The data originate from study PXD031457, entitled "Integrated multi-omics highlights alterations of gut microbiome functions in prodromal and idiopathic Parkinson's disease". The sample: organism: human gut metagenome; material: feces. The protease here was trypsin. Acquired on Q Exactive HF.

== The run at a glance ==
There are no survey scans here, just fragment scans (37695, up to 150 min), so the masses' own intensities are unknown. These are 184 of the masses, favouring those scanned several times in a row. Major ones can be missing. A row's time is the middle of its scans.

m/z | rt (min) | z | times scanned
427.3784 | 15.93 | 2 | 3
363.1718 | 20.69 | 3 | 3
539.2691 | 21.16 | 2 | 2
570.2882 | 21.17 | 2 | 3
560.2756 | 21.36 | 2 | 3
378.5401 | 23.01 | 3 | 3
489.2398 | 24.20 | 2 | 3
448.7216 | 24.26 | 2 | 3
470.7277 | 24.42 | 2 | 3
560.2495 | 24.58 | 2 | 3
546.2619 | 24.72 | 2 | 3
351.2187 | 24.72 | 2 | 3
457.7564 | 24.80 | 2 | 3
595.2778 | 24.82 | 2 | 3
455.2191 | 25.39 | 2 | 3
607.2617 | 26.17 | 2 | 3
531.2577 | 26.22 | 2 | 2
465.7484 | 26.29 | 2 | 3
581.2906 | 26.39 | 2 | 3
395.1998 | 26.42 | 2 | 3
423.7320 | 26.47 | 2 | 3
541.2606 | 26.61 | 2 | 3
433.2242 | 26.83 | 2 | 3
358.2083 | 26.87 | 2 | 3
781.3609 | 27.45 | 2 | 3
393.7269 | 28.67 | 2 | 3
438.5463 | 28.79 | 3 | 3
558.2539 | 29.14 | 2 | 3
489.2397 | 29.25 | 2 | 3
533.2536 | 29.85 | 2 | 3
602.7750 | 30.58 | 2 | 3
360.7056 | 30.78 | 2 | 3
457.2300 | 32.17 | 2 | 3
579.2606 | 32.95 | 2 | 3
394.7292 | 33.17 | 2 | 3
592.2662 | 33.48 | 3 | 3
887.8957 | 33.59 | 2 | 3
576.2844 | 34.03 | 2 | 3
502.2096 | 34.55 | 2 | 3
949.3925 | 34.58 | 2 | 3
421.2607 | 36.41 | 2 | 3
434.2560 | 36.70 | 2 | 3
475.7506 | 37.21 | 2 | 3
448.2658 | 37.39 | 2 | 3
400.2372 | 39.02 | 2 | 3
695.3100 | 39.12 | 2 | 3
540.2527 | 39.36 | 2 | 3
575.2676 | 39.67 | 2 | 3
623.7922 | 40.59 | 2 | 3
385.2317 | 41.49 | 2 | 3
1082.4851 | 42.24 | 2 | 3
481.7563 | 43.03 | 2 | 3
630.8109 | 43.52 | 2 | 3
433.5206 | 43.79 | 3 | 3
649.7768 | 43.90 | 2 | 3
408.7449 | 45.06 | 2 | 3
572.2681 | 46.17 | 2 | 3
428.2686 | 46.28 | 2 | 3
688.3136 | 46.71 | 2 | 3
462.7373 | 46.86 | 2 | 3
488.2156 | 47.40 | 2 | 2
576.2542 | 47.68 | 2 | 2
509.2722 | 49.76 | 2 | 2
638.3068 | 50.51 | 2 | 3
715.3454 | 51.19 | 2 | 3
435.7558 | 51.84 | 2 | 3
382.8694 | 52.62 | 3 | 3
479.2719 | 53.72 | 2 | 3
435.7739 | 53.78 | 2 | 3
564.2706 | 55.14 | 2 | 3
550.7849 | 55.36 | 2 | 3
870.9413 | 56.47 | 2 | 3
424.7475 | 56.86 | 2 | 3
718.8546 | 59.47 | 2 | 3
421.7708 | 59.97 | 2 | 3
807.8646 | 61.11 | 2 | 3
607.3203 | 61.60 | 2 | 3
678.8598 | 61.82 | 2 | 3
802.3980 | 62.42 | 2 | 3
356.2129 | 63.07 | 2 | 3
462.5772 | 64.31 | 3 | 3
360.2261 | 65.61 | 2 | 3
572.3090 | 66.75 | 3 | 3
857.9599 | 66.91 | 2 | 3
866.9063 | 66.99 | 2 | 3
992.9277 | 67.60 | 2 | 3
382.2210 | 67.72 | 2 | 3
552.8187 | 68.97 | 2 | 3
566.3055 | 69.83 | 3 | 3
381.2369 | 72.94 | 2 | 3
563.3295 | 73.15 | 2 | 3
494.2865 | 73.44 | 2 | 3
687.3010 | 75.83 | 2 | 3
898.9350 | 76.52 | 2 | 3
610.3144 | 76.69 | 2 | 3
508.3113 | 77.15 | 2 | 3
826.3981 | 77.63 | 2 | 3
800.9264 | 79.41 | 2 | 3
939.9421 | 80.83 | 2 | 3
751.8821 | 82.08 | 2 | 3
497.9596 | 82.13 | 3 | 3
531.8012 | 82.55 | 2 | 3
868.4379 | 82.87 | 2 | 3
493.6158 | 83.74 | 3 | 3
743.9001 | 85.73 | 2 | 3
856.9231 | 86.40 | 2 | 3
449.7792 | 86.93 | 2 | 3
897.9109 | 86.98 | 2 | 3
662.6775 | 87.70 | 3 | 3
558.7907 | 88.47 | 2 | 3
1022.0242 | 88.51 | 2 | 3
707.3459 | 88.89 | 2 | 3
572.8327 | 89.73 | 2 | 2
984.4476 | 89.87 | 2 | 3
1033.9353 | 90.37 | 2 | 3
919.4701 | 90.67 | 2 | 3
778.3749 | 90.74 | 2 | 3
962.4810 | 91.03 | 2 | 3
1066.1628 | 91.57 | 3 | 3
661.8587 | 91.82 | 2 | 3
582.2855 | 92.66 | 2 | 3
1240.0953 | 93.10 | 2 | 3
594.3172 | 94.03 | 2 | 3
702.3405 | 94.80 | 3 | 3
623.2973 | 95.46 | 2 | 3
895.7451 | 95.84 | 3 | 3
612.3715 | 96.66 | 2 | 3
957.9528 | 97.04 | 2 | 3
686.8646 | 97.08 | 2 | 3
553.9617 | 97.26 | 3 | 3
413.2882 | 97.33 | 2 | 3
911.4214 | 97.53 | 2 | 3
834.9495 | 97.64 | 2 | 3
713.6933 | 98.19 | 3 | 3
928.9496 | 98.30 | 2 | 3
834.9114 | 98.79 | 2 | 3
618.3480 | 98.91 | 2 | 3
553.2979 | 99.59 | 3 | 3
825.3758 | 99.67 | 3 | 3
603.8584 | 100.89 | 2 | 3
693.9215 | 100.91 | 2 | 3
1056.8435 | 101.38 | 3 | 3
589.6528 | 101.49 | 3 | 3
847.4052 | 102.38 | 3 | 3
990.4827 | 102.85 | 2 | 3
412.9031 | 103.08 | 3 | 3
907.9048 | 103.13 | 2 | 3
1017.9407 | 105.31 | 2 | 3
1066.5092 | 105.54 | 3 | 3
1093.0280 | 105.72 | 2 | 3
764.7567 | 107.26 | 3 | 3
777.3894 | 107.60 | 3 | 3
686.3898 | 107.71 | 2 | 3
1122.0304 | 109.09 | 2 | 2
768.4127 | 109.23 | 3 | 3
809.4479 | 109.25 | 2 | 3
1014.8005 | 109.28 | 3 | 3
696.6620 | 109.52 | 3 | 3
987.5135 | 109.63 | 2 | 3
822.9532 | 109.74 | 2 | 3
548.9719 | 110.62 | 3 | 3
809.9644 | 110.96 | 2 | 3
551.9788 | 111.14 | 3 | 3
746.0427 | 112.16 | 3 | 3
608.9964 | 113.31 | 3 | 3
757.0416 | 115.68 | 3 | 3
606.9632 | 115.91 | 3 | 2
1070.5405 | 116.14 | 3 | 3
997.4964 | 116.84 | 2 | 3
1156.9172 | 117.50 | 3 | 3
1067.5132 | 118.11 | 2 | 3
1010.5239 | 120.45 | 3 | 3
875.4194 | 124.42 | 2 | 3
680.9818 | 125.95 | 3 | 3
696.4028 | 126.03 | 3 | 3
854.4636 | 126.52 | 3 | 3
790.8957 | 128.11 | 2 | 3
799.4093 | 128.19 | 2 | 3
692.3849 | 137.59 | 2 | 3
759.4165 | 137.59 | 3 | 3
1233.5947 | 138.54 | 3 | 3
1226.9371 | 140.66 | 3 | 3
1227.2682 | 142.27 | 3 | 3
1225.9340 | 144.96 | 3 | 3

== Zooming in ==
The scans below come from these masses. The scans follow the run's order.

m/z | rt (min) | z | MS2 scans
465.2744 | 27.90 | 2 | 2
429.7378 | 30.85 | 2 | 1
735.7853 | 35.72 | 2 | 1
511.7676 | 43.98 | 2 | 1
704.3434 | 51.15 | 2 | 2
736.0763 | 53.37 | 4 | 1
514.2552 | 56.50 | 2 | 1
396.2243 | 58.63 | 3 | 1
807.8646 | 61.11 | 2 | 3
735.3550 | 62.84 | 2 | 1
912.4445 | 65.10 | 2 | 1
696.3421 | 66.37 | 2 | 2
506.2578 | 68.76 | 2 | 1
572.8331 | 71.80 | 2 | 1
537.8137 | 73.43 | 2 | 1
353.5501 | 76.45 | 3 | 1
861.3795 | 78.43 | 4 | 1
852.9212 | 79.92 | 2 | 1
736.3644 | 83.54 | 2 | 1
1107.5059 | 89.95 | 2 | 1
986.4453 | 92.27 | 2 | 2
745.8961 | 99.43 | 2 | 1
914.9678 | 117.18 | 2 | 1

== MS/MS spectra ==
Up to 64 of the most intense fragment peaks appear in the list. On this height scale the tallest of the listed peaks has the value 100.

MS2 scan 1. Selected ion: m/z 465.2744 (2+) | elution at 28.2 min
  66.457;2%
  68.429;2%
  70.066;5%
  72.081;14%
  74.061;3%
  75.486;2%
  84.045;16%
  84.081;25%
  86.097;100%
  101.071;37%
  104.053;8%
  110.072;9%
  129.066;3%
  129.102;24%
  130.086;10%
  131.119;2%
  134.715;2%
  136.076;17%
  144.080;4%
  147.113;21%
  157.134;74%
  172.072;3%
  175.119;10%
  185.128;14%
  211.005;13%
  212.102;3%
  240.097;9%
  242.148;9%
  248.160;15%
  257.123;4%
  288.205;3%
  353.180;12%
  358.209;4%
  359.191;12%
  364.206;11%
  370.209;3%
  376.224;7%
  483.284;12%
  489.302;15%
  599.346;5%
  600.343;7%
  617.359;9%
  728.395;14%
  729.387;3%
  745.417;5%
Explained peaks: 147.113 [y1+ +K], 248.160 [y2+ +T], 489.302 [y4+ +LQ], 617.359 [y5+ +Q], 745.417 [y6+ +Q], 185.128 [b2+ +AL], 129.102 [y1-H2O+], 130.086 [y1-NH3+], 358.209 [y3-H2O+], 359.191 [y3-NH3+], 599.346 [y5-H2O+], 728.395 [y6-NH3+], 364.206 [y6-H2O++], 157.134 [a2+], 242.148 [internal LQ], 257.123 [internal QQ], 370.209 [internal LQQ], 74.061 [immonium T], 84.045 [immonium Q-NH3], 84.081 [immonium K-NH3], 86.097 [immonium L/I], 101.071 [immonium Q]
Candidates:
#1 ALQQLQTK (99%)

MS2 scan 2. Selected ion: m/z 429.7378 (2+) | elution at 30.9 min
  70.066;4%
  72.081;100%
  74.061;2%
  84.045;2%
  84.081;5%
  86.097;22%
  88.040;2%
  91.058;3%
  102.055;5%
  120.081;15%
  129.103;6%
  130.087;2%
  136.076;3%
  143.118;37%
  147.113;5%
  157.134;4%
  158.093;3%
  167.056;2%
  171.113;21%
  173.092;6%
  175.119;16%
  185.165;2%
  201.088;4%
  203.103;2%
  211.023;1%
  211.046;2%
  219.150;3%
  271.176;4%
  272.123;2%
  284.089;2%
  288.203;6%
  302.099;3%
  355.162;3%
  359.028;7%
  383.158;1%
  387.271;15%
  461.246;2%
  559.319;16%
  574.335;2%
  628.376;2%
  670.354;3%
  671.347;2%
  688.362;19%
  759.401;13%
Explained peaks: 175.119 [y1+ +R], 288.203 [y2+ +I], 387.271 [y3+ +V], 559.319 [y5+ +GD], 688.362 [y6+ +E], 759.401 [y7+ +A], 171.113 [b2+ +VA], 158.093 [y1-NH3+], 271.176 [y2-NH3+], 670.354 [y6-H2O+], 143.118 [a2+], 173.092 [internal AE-CO], 201.088 [internal AE], 272.123 [internal GDV], 284.089 [internal EGD-H2O], 302.099 [internal EGD], 72.081 [immonium V], 84.045 [immonium E-H2O], 86.097 [immonium L/I], 88.040 [immonium D], 102.055 [immonium E]
Candidates:
#1 VAEGDVIR (99%)

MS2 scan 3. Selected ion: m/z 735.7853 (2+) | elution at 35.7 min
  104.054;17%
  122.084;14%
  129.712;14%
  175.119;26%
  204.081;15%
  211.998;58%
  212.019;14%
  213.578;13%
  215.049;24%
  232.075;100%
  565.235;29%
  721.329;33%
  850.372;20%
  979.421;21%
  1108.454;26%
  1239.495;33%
Explained peaks: 175.119 [y1+ +R], 565.235 [y4+ +TC(+57.02)E], 721.329 [y6+ +GV], 850.372 [y7+ +E], 979.421 [y8+ +E], 1108.454 [y9+ +E], 1239.495 [y10+ +M], 232.075 [b2+ +AC(+57.02)], 204.081 [a2+], 104.054 [immonium M]
Candidates:
#1 AC(+57.02)MEEEGVTC(+57.02)ER (99%)

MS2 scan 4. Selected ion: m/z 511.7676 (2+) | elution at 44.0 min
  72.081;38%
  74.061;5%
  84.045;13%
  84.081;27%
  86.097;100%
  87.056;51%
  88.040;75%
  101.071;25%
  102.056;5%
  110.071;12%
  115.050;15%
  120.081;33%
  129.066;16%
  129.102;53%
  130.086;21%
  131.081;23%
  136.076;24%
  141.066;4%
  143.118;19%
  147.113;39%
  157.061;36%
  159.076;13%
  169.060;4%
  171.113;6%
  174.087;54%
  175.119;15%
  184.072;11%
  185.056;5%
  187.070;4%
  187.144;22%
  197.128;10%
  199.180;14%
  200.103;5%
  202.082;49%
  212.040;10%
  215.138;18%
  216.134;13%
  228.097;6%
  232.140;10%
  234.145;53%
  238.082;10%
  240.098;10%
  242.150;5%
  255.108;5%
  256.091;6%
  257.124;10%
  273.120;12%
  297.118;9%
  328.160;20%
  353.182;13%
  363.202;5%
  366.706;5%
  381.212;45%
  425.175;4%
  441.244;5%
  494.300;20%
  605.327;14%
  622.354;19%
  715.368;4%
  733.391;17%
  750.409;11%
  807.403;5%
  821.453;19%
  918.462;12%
Explained peaks: 147.113 [y1+ +K], 234.145 [y2+ +S], 381.212 [y3+ +F], 494.300 [y4+ +L], 622.354 [y5+ +Q], 750.409 [y6+ +Q], 821.453 [y7+ +A], 202.082 [b2+ +NS], 273.120 [b3+ +A], 129.102 [y1-H2O+], 130.086 [y1-NH3+], 216.134 [y2-H2O+], 363.202 [y3-H2O+], 605.327 [y5-NH3+], 733.391 [y6-NH3+], 366.706 [y6-H2O++], 184.072 [b2-H2O+], 185.056 [b2-NH3+], 255.108 [b3-H2O+], 256.091 [b3-NH3+], 87.056 [a1+], 174.087 [a2+], 131.081 [internal SA-CO], 141.066 [internal SA-H2O], 159.076 [internal SA], 200.103 [internal AQ], 242.150 [internal QL], 257.124 [internal QQ], 328.160 [internal AQQ], 441.244 [internal AQQL], 84.045 [immonium Q-NH3], 84.081 [immonium K-NH3], 86.097 [immonium L/I], 101.071 [immonium Q], 120.081 [immonium F]
Candidates:
#1 NSAQQLFSK (99%)

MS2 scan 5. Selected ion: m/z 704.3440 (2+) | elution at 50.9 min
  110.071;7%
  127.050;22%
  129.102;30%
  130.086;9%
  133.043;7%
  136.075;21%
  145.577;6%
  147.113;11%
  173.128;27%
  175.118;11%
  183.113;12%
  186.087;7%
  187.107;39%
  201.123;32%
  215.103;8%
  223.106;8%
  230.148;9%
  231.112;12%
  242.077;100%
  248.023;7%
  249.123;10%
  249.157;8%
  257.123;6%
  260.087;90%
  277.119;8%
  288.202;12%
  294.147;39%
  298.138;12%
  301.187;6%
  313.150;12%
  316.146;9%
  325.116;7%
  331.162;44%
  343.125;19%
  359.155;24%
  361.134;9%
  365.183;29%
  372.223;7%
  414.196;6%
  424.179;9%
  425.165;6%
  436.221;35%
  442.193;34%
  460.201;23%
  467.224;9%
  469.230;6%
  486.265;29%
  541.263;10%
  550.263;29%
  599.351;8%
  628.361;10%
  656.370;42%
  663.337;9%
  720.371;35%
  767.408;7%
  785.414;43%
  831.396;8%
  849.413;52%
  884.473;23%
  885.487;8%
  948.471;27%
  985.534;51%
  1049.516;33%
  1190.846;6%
Explained peaks: 147.113 [y1+ +K], 294.147 [y2+ +M(+15.99)], 365.183 [y3+ +A], 436.221 [y4+ +A], 550.263 [y5+ +N], 663.337 [y6+ +I], 720.371 [y7+ +G], 849.413 [y8+ +E], 948.471 [y9+ +V], 1049.516 [y10+ +T], 260.087 [b3+ +GSD], 359.155 [b4+ +V], 460.201 [b5+ +T], 129.102 [y1-H2O+], 130.086 [y1-NH3+], 230.148 [y2-CH4SO+], 277.119 [y2-NH3+], 301.187 [y3-CH4SO+], 372.223 [y4-CH4SO+], 486.265 [y5-CH4SO+], 599.351 [y6-CH4SO+], 656.370 [y7-CH4SO+], 785.414 [y8-CH4SO+], 831.396 [y8-H2O+], 127.050 [b2-H2O+], 242.077 [b3-H2O+], 442.193 [b5-H2O+], 541.263 [b6-H2O+], 331.162 [a4+], 173.128 [internal VT-CO], 183.113 [internal VT-H2O], 186.087 [internal NA], 187.107 [internal DV-CO], 201.123 [internal VT], 215.103 [internal DV], 257.123 [internal NAA], 414.196 [internal EGIN]
Candidates:
#1 GSDVTVEGINAAM(+15.99)K (99%)

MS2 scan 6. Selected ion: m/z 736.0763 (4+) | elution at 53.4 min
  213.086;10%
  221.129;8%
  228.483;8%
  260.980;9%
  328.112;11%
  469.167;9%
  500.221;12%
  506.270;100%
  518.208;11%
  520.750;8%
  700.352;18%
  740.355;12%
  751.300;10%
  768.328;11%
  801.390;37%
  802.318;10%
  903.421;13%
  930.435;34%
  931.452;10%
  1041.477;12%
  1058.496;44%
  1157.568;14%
Explained peaks: 506.270 [y4+], 700.352 [y6+ +GH], 801.390 [y7+ +T], 930.435 [y8+ +E], 1058.496 [y9+ +Q], 1157.568 [y10+ +V], 903.421 [y16++], 500.221 [b4+], 518.208 [b9++], 1041.477 [y9-NH3+], 520.750 [y9-H2O++], 802.318 [b15-H2O++], 221.129 [a2+], 213.086 [internal PD], 328.112 [internal PDD]
Candidates:
#1 FTHNPGHEDTPDDASYVQETGHPAYR (90%)

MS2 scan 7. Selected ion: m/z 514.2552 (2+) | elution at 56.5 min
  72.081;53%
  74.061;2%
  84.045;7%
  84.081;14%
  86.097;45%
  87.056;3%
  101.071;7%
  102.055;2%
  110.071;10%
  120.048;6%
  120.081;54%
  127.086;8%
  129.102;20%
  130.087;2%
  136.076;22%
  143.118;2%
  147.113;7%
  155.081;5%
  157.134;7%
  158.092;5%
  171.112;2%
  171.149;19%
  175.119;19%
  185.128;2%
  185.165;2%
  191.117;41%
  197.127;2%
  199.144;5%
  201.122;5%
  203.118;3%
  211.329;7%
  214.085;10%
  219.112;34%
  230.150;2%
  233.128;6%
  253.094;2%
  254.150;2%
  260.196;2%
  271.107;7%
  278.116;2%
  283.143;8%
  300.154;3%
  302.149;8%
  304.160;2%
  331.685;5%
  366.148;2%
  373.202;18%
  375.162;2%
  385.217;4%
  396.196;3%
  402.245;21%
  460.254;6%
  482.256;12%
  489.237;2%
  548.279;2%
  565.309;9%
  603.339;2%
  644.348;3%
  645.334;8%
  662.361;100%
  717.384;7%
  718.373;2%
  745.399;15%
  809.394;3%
Explained peaks: 175.119 [y1+ +R], 402.245 [y4+ +GGI], 565.309 [y5+ +Y], 662.361 [y6+ +P], 331.685 [y6++], 809.394 [y7+ +M(+15.99)], 219.112 [b2+ +AF], 366.148 [b3+ +M(+15.99)], 158.092 [y1-NH3+], 385.217 [y4-NH3+], 548.279 [y5-NH3+], 645.334 [y6-NH3+], 745.399 [y7-CH4SO+], 302.149 [b3-CH4SO+], 191.117 [a2+], 482.256 [p-CH4SO++], 143.118 [internal GI-CO], 171.112 [internal GI], 278.116 [internal YGG], 86.097 [immonium L/I], 120.081 [immonium F], 136.076 [immonium Y]
Candidates:
#1 AFM(+15.99)PYGGIR (99%)

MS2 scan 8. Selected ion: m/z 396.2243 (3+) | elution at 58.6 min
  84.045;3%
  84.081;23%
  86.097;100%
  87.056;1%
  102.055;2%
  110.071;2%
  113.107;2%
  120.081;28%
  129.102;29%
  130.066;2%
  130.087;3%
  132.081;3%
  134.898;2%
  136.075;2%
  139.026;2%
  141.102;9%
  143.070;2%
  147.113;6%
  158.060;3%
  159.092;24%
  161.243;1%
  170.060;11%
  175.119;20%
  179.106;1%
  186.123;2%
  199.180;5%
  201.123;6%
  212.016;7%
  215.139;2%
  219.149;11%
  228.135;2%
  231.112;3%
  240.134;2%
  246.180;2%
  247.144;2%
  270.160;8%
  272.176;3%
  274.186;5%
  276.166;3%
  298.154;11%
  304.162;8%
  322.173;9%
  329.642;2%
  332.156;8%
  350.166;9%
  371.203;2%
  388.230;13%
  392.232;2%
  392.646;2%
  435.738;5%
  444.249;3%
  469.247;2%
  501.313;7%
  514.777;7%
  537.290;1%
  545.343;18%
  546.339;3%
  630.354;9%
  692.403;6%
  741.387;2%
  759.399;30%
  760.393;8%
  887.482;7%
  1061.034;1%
Explained peaks: 175.119 [y1+ +R], 274.186 [y2+ +V], 388.230 [y3+ +N], 501.313 [y4+ +I], 630.354 [y5+ +E], 759.399 [y6+ +E], 887.482 [y7+ +K], 444.249 [y7++], 537.290 [y8++ +W], 371.203 [y3-NH3+], 741.387 [y6-H2O+], 435.738 [y7-NH3++], 272.176 [a2+], 228.135 [internal IN], 84.045 [immonium E-H2O], 84.081 [immonium K-NH3], 86.097 [immonium L/I], 87.056 [immonium N], 102.055 [immonium E], 159.092 [immonium W]
Candidates:
#1 LWKEEINVR (99%)

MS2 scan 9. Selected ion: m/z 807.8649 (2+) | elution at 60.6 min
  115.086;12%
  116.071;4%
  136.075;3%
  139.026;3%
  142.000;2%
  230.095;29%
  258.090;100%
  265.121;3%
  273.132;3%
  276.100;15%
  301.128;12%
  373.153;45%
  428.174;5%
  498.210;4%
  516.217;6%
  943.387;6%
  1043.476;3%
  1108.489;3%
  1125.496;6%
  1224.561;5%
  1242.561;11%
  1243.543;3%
Explained peaks: 116.071 [y1+ +P], 276.100 [y2+ +C(+57.02)], 373.153 [y3+ +P], 301.128 [b2+ +HY], 516.217 [b4+ +TN], 943.387 [b8+], 1242.561 [b11+ +VTV], 258.090 [y2-H2O+], 498.210 [b4-H2O+], 1125.496 [b10-H2O+], 1224.561 [b11-H2O+], 273.132 [a2+], 428.174 [internal PSQD], 136.075 [immonium Y]
Candidates:
#1 HYTNPSQDVTVPC(+57.02)P (90%)

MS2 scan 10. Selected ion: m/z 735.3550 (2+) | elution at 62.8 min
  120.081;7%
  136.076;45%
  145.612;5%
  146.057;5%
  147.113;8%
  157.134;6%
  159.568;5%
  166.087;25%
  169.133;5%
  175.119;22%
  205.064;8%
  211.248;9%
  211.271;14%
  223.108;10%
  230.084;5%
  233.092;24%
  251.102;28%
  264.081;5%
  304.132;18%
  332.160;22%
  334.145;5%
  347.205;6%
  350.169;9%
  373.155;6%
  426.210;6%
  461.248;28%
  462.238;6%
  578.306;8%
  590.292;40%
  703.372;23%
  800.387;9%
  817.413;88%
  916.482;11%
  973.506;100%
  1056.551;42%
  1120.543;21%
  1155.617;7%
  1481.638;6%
Explained peaks: 175.119 [y1+ +R], 347.205 [y3+ +TA], 461.248 [y4+ +N], 590.292 [y5+ +E], 703.372 [y6+ +I], 817.413 [y7+ +N], 916.482 [y8+ +V], 973.506 [y9+ +G], 1120.543 [y10+ +M(+15.99)], 251.102 [b2+ +YS], 350.169 [b3+ +V], 800.387 [y7-NH3+], 1155.617 [y11-CH4SO+], 233.092 [b2-H2O+], 332.160 [b3-H2O+], 223.108 [a2+], 205.064 [internal M(+15.99)G], 304.132 [internal VM(+15.99)G], 334.145 [internal SVM(+15.99)], 136.076 [immonium Y]
Candidates:
#1 YSVM(+15.99)GVNIENTAR (99%)

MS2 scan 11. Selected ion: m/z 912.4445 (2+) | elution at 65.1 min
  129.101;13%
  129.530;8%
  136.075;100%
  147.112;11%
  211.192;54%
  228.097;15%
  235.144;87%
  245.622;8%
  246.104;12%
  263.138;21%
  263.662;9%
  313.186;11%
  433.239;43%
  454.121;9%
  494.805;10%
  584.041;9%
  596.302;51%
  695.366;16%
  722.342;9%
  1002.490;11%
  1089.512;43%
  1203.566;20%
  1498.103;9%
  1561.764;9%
Explained peaks: 147.112 [y1+ +K], 433.239 [y4+ +NAT], 596.302 [y5+ +Y], 695.366 [y6+ +V], 1002.490 [y9+ +GSY], 1089.512 [y10+ +S], 1203.566 [y11+ +N], 1561.764 [y15+], 263.138 [b2+ +VY], 129.101 [y1-H2O+], 235.144 [a2+], 136.075 [immonium Y]
Candidates:
#1 VYSGTLNSGSYVYNATK (99%)

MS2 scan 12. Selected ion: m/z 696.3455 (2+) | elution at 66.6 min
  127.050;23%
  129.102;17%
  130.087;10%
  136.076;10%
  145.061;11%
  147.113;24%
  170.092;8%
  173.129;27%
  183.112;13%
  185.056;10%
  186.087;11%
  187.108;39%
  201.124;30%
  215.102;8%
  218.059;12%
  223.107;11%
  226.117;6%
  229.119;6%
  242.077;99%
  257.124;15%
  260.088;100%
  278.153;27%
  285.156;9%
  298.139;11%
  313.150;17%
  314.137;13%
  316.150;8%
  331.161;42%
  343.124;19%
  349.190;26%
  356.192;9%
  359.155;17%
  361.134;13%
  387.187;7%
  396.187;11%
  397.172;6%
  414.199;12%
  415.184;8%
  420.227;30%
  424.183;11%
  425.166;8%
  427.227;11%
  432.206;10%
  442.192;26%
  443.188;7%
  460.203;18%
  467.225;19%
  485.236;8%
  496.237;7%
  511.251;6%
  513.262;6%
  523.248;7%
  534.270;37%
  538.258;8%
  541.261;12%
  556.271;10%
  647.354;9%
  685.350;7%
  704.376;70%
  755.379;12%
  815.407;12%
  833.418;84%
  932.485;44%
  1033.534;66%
Against scan 5, the neutral mass is about 16.00 Da lighter. The peaks in common include scan 5's b3+, b4+, b5+ and y1+. Moved by the same mass: that scan's y2+ to 278.153, y3+ to 349.190, y4+ to 420.227, y5+ to 534.270, y6+ to 647.354.
Explained peaks: 147.113 [y1+ +K], 278.153 [y2+ +M], 349.190 [y3+ +A], 420.227 [y4+ +A], 534.270 [y5+ +N], 647.354 [y6+ +I], 704.376 [y7+ +G], 833.418 [y8+ +E], 932.485 [y9+ +V], 1033.534 [y10+ +T], 145.061 [b2+ +GS], 260.088 [b3+ +D], 359.155 [b4+ +V], 460.203 [b5+ +T], 129.102 [y1-H2O+], 130.087 [y1-NH3+], 815.407 [y8-H2O+], 127.050 [b2-H2O+], 242.077 [b3-H2O+], 442.192 [b5-H2O+], 541.261 [b6-H2O+], 331.161 [a4+], 432.206 [a5+], 173.129 [internal VT-CO], 183.112 [internal VT-H2O], 186.087 [internal NA], 187.108 [internal DV-CO], 201.124 [internal VT], 215.102 [internal DV], 229.119 [internal VE], 257.124 [internal NAA], 285.156 [internal GIN], 298.139 [internal DVT-H2O], 316.150 [internal DVT], 356.192 [internal GINA], 387.187 [internal TVEG], 414.199 [internal EGIN]
Candidates:
#1 GSDVTVEGINAAMK (99%)

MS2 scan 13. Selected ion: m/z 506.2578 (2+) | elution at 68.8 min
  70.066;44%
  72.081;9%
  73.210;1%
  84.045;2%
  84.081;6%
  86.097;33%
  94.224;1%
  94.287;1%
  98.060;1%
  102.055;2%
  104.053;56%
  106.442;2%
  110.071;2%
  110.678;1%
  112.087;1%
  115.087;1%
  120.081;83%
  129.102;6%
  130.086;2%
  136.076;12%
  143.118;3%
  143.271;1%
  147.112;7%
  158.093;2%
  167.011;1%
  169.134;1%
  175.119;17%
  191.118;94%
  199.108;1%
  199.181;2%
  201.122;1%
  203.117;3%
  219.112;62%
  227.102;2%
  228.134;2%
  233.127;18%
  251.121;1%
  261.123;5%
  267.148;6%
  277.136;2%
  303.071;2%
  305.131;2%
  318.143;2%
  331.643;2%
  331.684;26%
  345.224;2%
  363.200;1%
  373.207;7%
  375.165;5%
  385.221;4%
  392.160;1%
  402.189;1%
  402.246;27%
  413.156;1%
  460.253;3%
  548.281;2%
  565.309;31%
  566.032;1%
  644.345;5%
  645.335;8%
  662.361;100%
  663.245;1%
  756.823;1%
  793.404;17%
Compared with scan 7, this peptide measures about 15.99 Da lighter. The peaks in common include scan 7's b2+, y1+, y4+, y5+, y6+ and y6++. Moved by the same mass: scan 7's y7+ to 793.404.
Explained peaks: 175.119 [y1+ +R], 345.224 [y3+ +GI], 402.246 [y4+ +G], 565.309 [y5+ +Y], 662.361 [y6+ +P], 331.684 [y6++], 793.404 [y7+ +M], 219.112 [b2+ +AF], 158.093 [y1-NH3+], 385.221 [y4-NH3+], 548.281 [y5-NH3+], 645.335 [y6-NH3+], 191.118 [a2+], 228.134 [internal GGI], 233.127 [internal PY-CO], 261.123 [internal PY], 318.143 [internal PYG], 375.165 [internal PYGG], 70.066 [immonium P], 86.097 [immonium L/I], 104.053 [immonium M], 112.087 [immonium R-NH3], 120.081 [immonium F], 136.076 [immonium Y]
Candidates:
#1 AFMPYGGIR (99%)

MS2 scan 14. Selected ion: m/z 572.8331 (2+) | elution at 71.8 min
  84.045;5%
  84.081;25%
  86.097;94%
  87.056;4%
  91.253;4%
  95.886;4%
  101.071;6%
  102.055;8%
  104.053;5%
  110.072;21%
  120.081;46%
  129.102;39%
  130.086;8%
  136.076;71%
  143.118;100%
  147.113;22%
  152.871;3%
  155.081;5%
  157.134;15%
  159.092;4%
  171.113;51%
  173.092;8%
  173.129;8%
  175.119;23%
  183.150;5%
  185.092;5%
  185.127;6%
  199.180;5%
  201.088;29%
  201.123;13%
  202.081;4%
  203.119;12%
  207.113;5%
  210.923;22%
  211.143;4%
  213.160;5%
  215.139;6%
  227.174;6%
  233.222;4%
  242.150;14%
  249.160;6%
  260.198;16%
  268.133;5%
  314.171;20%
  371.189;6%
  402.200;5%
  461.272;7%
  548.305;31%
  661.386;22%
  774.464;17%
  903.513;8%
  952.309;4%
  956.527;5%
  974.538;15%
Explained peaks: 147.113 [y1+ +K], 260.198 [y2+ +L], 461.272 [y4+ +SN], 548.305 [y5+ +S], 661.386 [y6+ +I], 774.464 [y7+ +L], 903.513 [y8+ +E], 974.538 [y9+ +A], 171.113 [b2+ +AV], 242.150 [b3+ +A], 371.189 [b4+ +E], 129.102 [y1-H2O+], 130.086 [y1-NH3+], 956.527 [y9-H2O+], 143.118 [a2+], 173.092 [internal AE-CO], 173.129 [internal IS-CO], 199.180 [internal LI-CO], 201.088 [internal AE], 201.123 [internal IS], 202.081 [internal SN], 227.174 [internal LI], 314.171 [internal AEL], 402.200 [internal ISSN], 84.045 [immonium E-H2O], 84.081 [immonium K-NH3], 86.097 [immonium L/I], 87.056 [immonium N], 102.055 [immonium E]
Candidates:
#1 AVAELISSNLK (99%)

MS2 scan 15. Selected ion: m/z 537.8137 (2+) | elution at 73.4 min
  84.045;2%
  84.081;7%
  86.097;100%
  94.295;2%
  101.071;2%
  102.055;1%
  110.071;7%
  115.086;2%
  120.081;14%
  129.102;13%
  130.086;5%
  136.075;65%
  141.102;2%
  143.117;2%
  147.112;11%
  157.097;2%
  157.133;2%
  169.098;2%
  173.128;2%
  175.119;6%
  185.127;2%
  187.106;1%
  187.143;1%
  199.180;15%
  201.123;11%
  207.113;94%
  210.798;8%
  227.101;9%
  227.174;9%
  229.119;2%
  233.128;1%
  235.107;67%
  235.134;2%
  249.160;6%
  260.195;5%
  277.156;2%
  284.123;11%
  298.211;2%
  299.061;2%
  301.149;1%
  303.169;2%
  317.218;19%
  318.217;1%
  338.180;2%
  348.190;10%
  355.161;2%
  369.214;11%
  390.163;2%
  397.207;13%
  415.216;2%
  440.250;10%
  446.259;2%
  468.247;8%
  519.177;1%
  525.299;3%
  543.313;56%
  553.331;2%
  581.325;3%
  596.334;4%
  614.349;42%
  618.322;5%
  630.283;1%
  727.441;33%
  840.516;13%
Explained peaks: 147.112 [y1+ +K], 260.195 [y2+ +L], 317.218 [y3+ +G], 446.259 [y4+ +E], 543.313 [y5+ +P], 614.349 [y6+ +A], 727.441 [y7+ +L], 840.516 [y8+ +I], 235.107 [b2+ +AY], 348.190 [b3+ +I], 129.102 [y1-H2O+], 130.086 [y1-NH3+], 525.299 [y5-H2O+], 596.334 [y6-H2O+], 207.113 [a2+], 141.102 [internal AP-CO], 157.133 [internal LA-CO], 169.098 [internal AP], 185.127 [internal LA], 199.180 [internal IL-CO], 227.101 [internal PE], 227.174 [internal IL], 249.160 [internal YI-CO], 277.156 [internal YI], 284.123 [internal PEG], 298.211 [internal ILA], 355.161 [internal APEG], 397.207 [internal PEGL], 84.045 [immonium E-H2O], 84.081 [immonium K-NH3], 86.097 [immonium L/I], 102.055 [immonium E], 136.075 [immonium Y]
Candidates:
#1 AYILAPEGLK (99%)

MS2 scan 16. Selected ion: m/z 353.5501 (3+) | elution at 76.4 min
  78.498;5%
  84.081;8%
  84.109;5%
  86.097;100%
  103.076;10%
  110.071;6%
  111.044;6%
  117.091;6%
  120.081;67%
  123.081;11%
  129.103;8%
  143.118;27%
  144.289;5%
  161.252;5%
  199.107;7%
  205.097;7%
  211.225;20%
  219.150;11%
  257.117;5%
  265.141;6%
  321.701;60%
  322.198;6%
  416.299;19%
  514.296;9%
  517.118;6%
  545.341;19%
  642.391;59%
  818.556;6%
Explained peaks: 545.341 [y4+], 205.097 [b2+ +GF], 514.296 [b5+ +LVP], 642.391 [b6+ +K], 321.701 [b6++], 84.081 [immonium K-NH3], 86.097 [immonium L/I], 120.081 [immonium F]
Candidates:
#1 GFLVPKEIR (85%)
#2 other (15%)

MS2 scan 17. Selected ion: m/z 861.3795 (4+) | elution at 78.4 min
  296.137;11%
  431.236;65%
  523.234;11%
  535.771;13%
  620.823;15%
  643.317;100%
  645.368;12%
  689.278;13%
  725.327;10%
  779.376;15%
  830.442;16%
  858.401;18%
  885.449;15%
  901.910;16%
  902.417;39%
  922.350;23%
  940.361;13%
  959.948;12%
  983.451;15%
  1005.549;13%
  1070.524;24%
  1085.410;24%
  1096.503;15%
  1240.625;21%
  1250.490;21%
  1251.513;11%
Explained peaks: 431.236 [y4+], 643.317 [y6+ +PD], 885.449 [y8+ +NK], 1070.524 [y10+ +NA], 535.771 [y10++], 1240.625 [y12+ +GI], 620.823 [y12++], 779.376 [y15++ +SDD], 858.401 [y17++ +GT], 901.910 [y18++ +S], 983.451 [y19++ +Y], 296.137 [b3+ +ASH], 940.361 [b8+], 1250.490 [b10+ +YF], 922.350 [b8-H2O+], 1085.410 [b9-H2O+], 902.417 [y18++ M+1]
Candidates:
#1 ASHFC(+57.02)SYSYFPQYSGTSDDGINANKPDGQAR with an M+2 precursor (90%)

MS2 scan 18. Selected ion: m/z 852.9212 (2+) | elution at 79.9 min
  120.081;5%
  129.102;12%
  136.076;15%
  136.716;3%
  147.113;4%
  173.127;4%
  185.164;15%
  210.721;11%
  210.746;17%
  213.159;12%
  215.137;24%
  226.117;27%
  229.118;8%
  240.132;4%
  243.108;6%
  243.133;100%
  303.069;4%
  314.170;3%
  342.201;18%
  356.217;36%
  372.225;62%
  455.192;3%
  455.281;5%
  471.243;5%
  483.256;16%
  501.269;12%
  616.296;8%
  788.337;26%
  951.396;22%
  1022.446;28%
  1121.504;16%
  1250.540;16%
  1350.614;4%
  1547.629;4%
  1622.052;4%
Explained peaks: 147.113 [y1+ +K], 372.225 [y3+ +PQ], 501.269 [y4+ +E], 616.296 [y5+ +D], 788.337 [y7+ +GD], 951.396 [y8+ +Y], 1022.446 [y9+ +A], 1121.504 [y10+ +V], 1250.540 [y11+ +E], 243.133 [b2+ +LE], 356.217 [b3+ +L], 455.281 [b4+ +V], 129.102 [y1-H2O+], 483.256 [y4-H2O+], 215.137 [a2+], 185.164 [internal LV-CO], 213.159 [internal LV], 226.117 [internal PQ], 229.118 [internal VE], 342.201 [internal ELV], 471.243 [internal ELVE], 136.076 [immonium Y]
Candidates:
#1 LELVEVAYGDDEPQK (99%)

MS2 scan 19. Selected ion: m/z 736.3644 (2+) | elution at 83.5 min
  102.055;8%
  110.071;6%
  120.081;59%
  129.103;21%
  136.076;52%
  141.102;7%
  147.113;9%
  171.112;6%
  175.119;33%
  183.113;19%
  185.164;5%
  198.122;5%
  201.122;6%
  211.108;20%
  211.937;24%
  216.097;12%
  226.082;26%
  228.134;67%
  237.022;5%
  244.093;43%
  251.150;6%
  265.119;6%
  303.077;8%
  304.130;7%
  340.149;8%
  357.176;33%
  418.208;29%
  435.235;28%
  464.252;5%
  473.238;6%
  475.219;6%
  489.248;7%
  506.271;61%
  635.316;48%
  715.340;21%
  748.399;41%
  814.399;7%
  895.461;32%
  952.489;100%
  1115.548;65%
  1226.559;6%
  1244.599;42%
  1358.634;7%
Explained peaks: 175.119 [y1+ +R], 435.235 [y3+ +PY], 506.271 [y4+ +A], 635.316 [y5+ +E], 748.399 [y6+ +I], 895.461 [y7+ +F], 952.489 [y8+ +G], 1115.548 [y9+ +Y], 1244.599 [y10+ +Q(+0.98)], 1358.634 [y11+ +N], 228.134 [b2+ +IN], 357.176 [b3+ +Q(+0.98)], 418.208 [y3-NH3+], 489.248 [y4-NH3+], 211.108 [b2-NH3+], 340.149 [b3-NH3+], 216.097 [internal NQ(+0.98)-CO], 244.093 [internal NQ(+0.98)], 102.055 [immonium E], 120.081 [immonium F], 136.076 [immonium Y]
Candidates:
#1 INQ(+0.98)YGFIEAPYR (99%)

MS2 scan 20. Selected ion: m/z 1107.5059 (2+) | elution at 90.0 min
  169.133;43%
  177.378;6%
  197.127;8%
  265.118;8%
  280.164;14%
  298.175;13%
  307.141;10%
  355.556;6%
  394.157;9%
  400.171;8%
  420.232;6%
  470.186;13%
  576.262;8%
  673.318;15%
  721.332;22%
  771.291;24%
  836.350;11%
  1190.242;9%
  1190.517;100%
Explained peaks: 307.141 [y2+ +C(+57.02)K], 420.232 [y3+ +L], 721.332 [y5+ +WD], 836.350 [y6+ +D], 1190.517 [y9+ +PQE], 169.133 [internal PV-CO], 197.127 [internal PV], 265.118 [internal TY], 280.164 [internal PVT-H2O], 298.175 [internal PVT], 394.157 [internal TYE], 470.186 [internal PQED], 771.291 [internal PQEDWD]
Candidates:
#1 YAPVTYETVPQEDWDLC(+57.02)K (90%)

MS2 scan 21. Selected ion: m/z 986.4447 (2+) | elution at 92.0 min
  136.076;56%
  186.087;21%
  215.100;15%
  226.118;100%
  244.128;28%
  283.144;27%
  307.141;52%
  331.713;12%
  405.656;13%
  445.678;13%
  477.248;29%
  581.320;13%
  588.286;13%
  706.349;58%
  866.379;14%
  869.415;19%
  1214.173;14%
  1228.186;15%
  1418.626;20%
Explained peaks: 307.141 [y2+ +C(+57.02)K], 477.248 [y4+ +GI], 706.349 [y6+ +TQ], 869.415 [y7+ +Y], 1418.626 [y12+], 244.128 [b3+ +GSV], 588.286 [y5-NH3+], 226.118 [b3-H2O+], 186.087 [internal QG], 136.076 [immonium Y]
Candidates:
#1 GSVFYDGTEFYTQGIC(+57.02)K (90%)

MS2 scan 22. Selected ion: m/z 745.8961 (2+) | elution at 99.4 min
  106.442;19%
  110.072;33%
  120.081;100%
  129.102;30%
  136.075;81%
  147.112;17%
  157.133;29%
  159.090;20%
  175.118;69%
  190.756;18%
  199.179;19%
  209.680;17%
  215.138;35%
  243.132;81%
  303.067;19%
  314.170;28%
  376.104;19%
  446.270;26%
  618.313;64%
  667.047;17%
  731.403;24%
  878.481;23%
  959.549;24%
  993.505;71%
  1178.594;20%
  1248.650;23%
Explained peaks: 175.118 [y1+ +R], 446.270 [y4+ +SAI], 618.313 [y6+ +GD], 731.403 [y7+ +I], 878.481 [y8+ +F], 993.505 [y9+ +D], 1248.650 [y12+ +AAI], 243.132 [b2+ +IE], 314.170 [b3+ +A], 215.138 [a2+], 120.081 [immonium F]
Candidates:
#1 IEAAIDFIGDSAIR (99%)

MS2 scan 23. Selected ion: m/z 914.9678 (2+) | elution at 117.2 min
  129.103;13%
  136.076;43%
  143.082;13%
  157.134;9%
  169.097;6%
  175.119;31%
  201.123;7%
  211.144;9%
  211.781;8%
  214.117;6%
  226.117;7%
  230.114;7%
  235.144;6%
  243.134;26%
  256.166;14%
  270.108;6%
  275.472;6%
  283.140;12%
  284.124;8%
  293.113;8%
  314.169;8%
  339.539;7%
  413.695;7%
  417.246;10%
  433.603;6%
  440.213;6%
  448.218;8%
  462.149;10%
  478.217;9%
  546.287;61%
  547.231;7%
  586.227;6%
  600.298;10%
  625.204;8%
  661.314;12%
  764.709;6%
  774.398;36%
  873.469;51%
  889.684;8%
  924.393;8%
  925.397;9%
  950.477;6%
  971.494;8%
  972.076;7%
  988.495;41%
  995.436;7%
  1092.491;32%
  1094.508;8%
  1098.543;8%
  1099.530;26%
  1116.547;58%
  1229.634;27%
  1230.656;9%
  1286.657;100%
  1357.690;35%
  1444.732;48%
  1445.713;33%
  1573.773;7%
Explained peaks: 175.119 [y1+ +R], 417.246 [y3+ +LE], 546.287 [y4+ +E], 661.314 [y5+ +D], 774.398 [y6+ +L], 873.469 [y7+ +V], 988.495 [y8+ +D], 1116.547 [y9+ +Q], 1229.634 [y10+ +I], 1286.657 [y11+ +G], 1357.690 [y12+ +A], 1444.732 [y13+ +S], 1573.773 [y14+ +E], 143.082 [b2+ +AA], 256.166 [b3+ +L], 600.298 [b7+], 1098.543 [y9-H2O+], 1099.530 [y9-NH3+], 243.134 [internal LE], 314.169 [internal ALE]
Candidates:
#1 AALESAGIQDVLDELER (99%)

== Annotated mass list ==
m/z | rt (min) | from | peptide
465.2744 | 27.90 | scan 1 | ALQQLQTK
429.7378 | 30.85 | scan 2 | VAEGDVIR
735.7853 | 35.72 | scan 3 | AC(+57.02)MEEEGVTC(+57.02)ER
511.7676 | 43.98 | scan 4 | NSAQQLFSK
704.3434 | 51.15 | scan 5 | GSDVTVEGINAAM(+15.99)K
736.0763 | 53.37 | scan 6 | FTHNPGHEDTPDDASYVQETGHPAYR
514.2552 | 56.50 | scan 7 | AFM(+15.99)PYGGIR
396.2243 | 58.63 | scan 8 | LWKEEINVR
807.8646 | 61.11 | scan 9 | HYTNPSQDVTVPC(+57.02)P
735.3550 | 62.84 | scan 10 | YSVM(+15.99)GVNIENTAR
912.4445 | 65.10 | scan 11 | VYSGTLNSGSYVYNATK
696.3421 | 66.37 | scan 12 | GSDVTVEGINAAMK
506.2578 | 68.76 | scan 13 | AFMPYGGIR
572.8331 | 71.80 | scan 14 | AVAELISSNLK
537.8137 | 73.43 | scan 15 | AYILAPEGLK
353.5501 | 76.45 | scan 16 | GFLVPKEIR
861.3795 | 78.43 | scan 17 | ASHFC(+57.02)SYSYFPQYSGTSDDGINANKPDGQAR with an M+2 precursor
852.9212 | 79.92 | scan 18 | LELVEVAYGDDEPQK
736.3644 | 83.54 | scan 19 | INQ(+0.98)YGFIEAPYR
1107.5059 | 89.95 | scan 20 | YAPVTYETVPQEDWDLC(+57.02)K
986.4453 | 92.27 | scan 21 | GSVFYDGTEFYTQGIC(+57.02)K
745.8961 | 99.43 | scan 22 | IEAAIDFIGDSAIR
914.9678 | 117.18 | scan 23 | AALESAGIQDVLDELER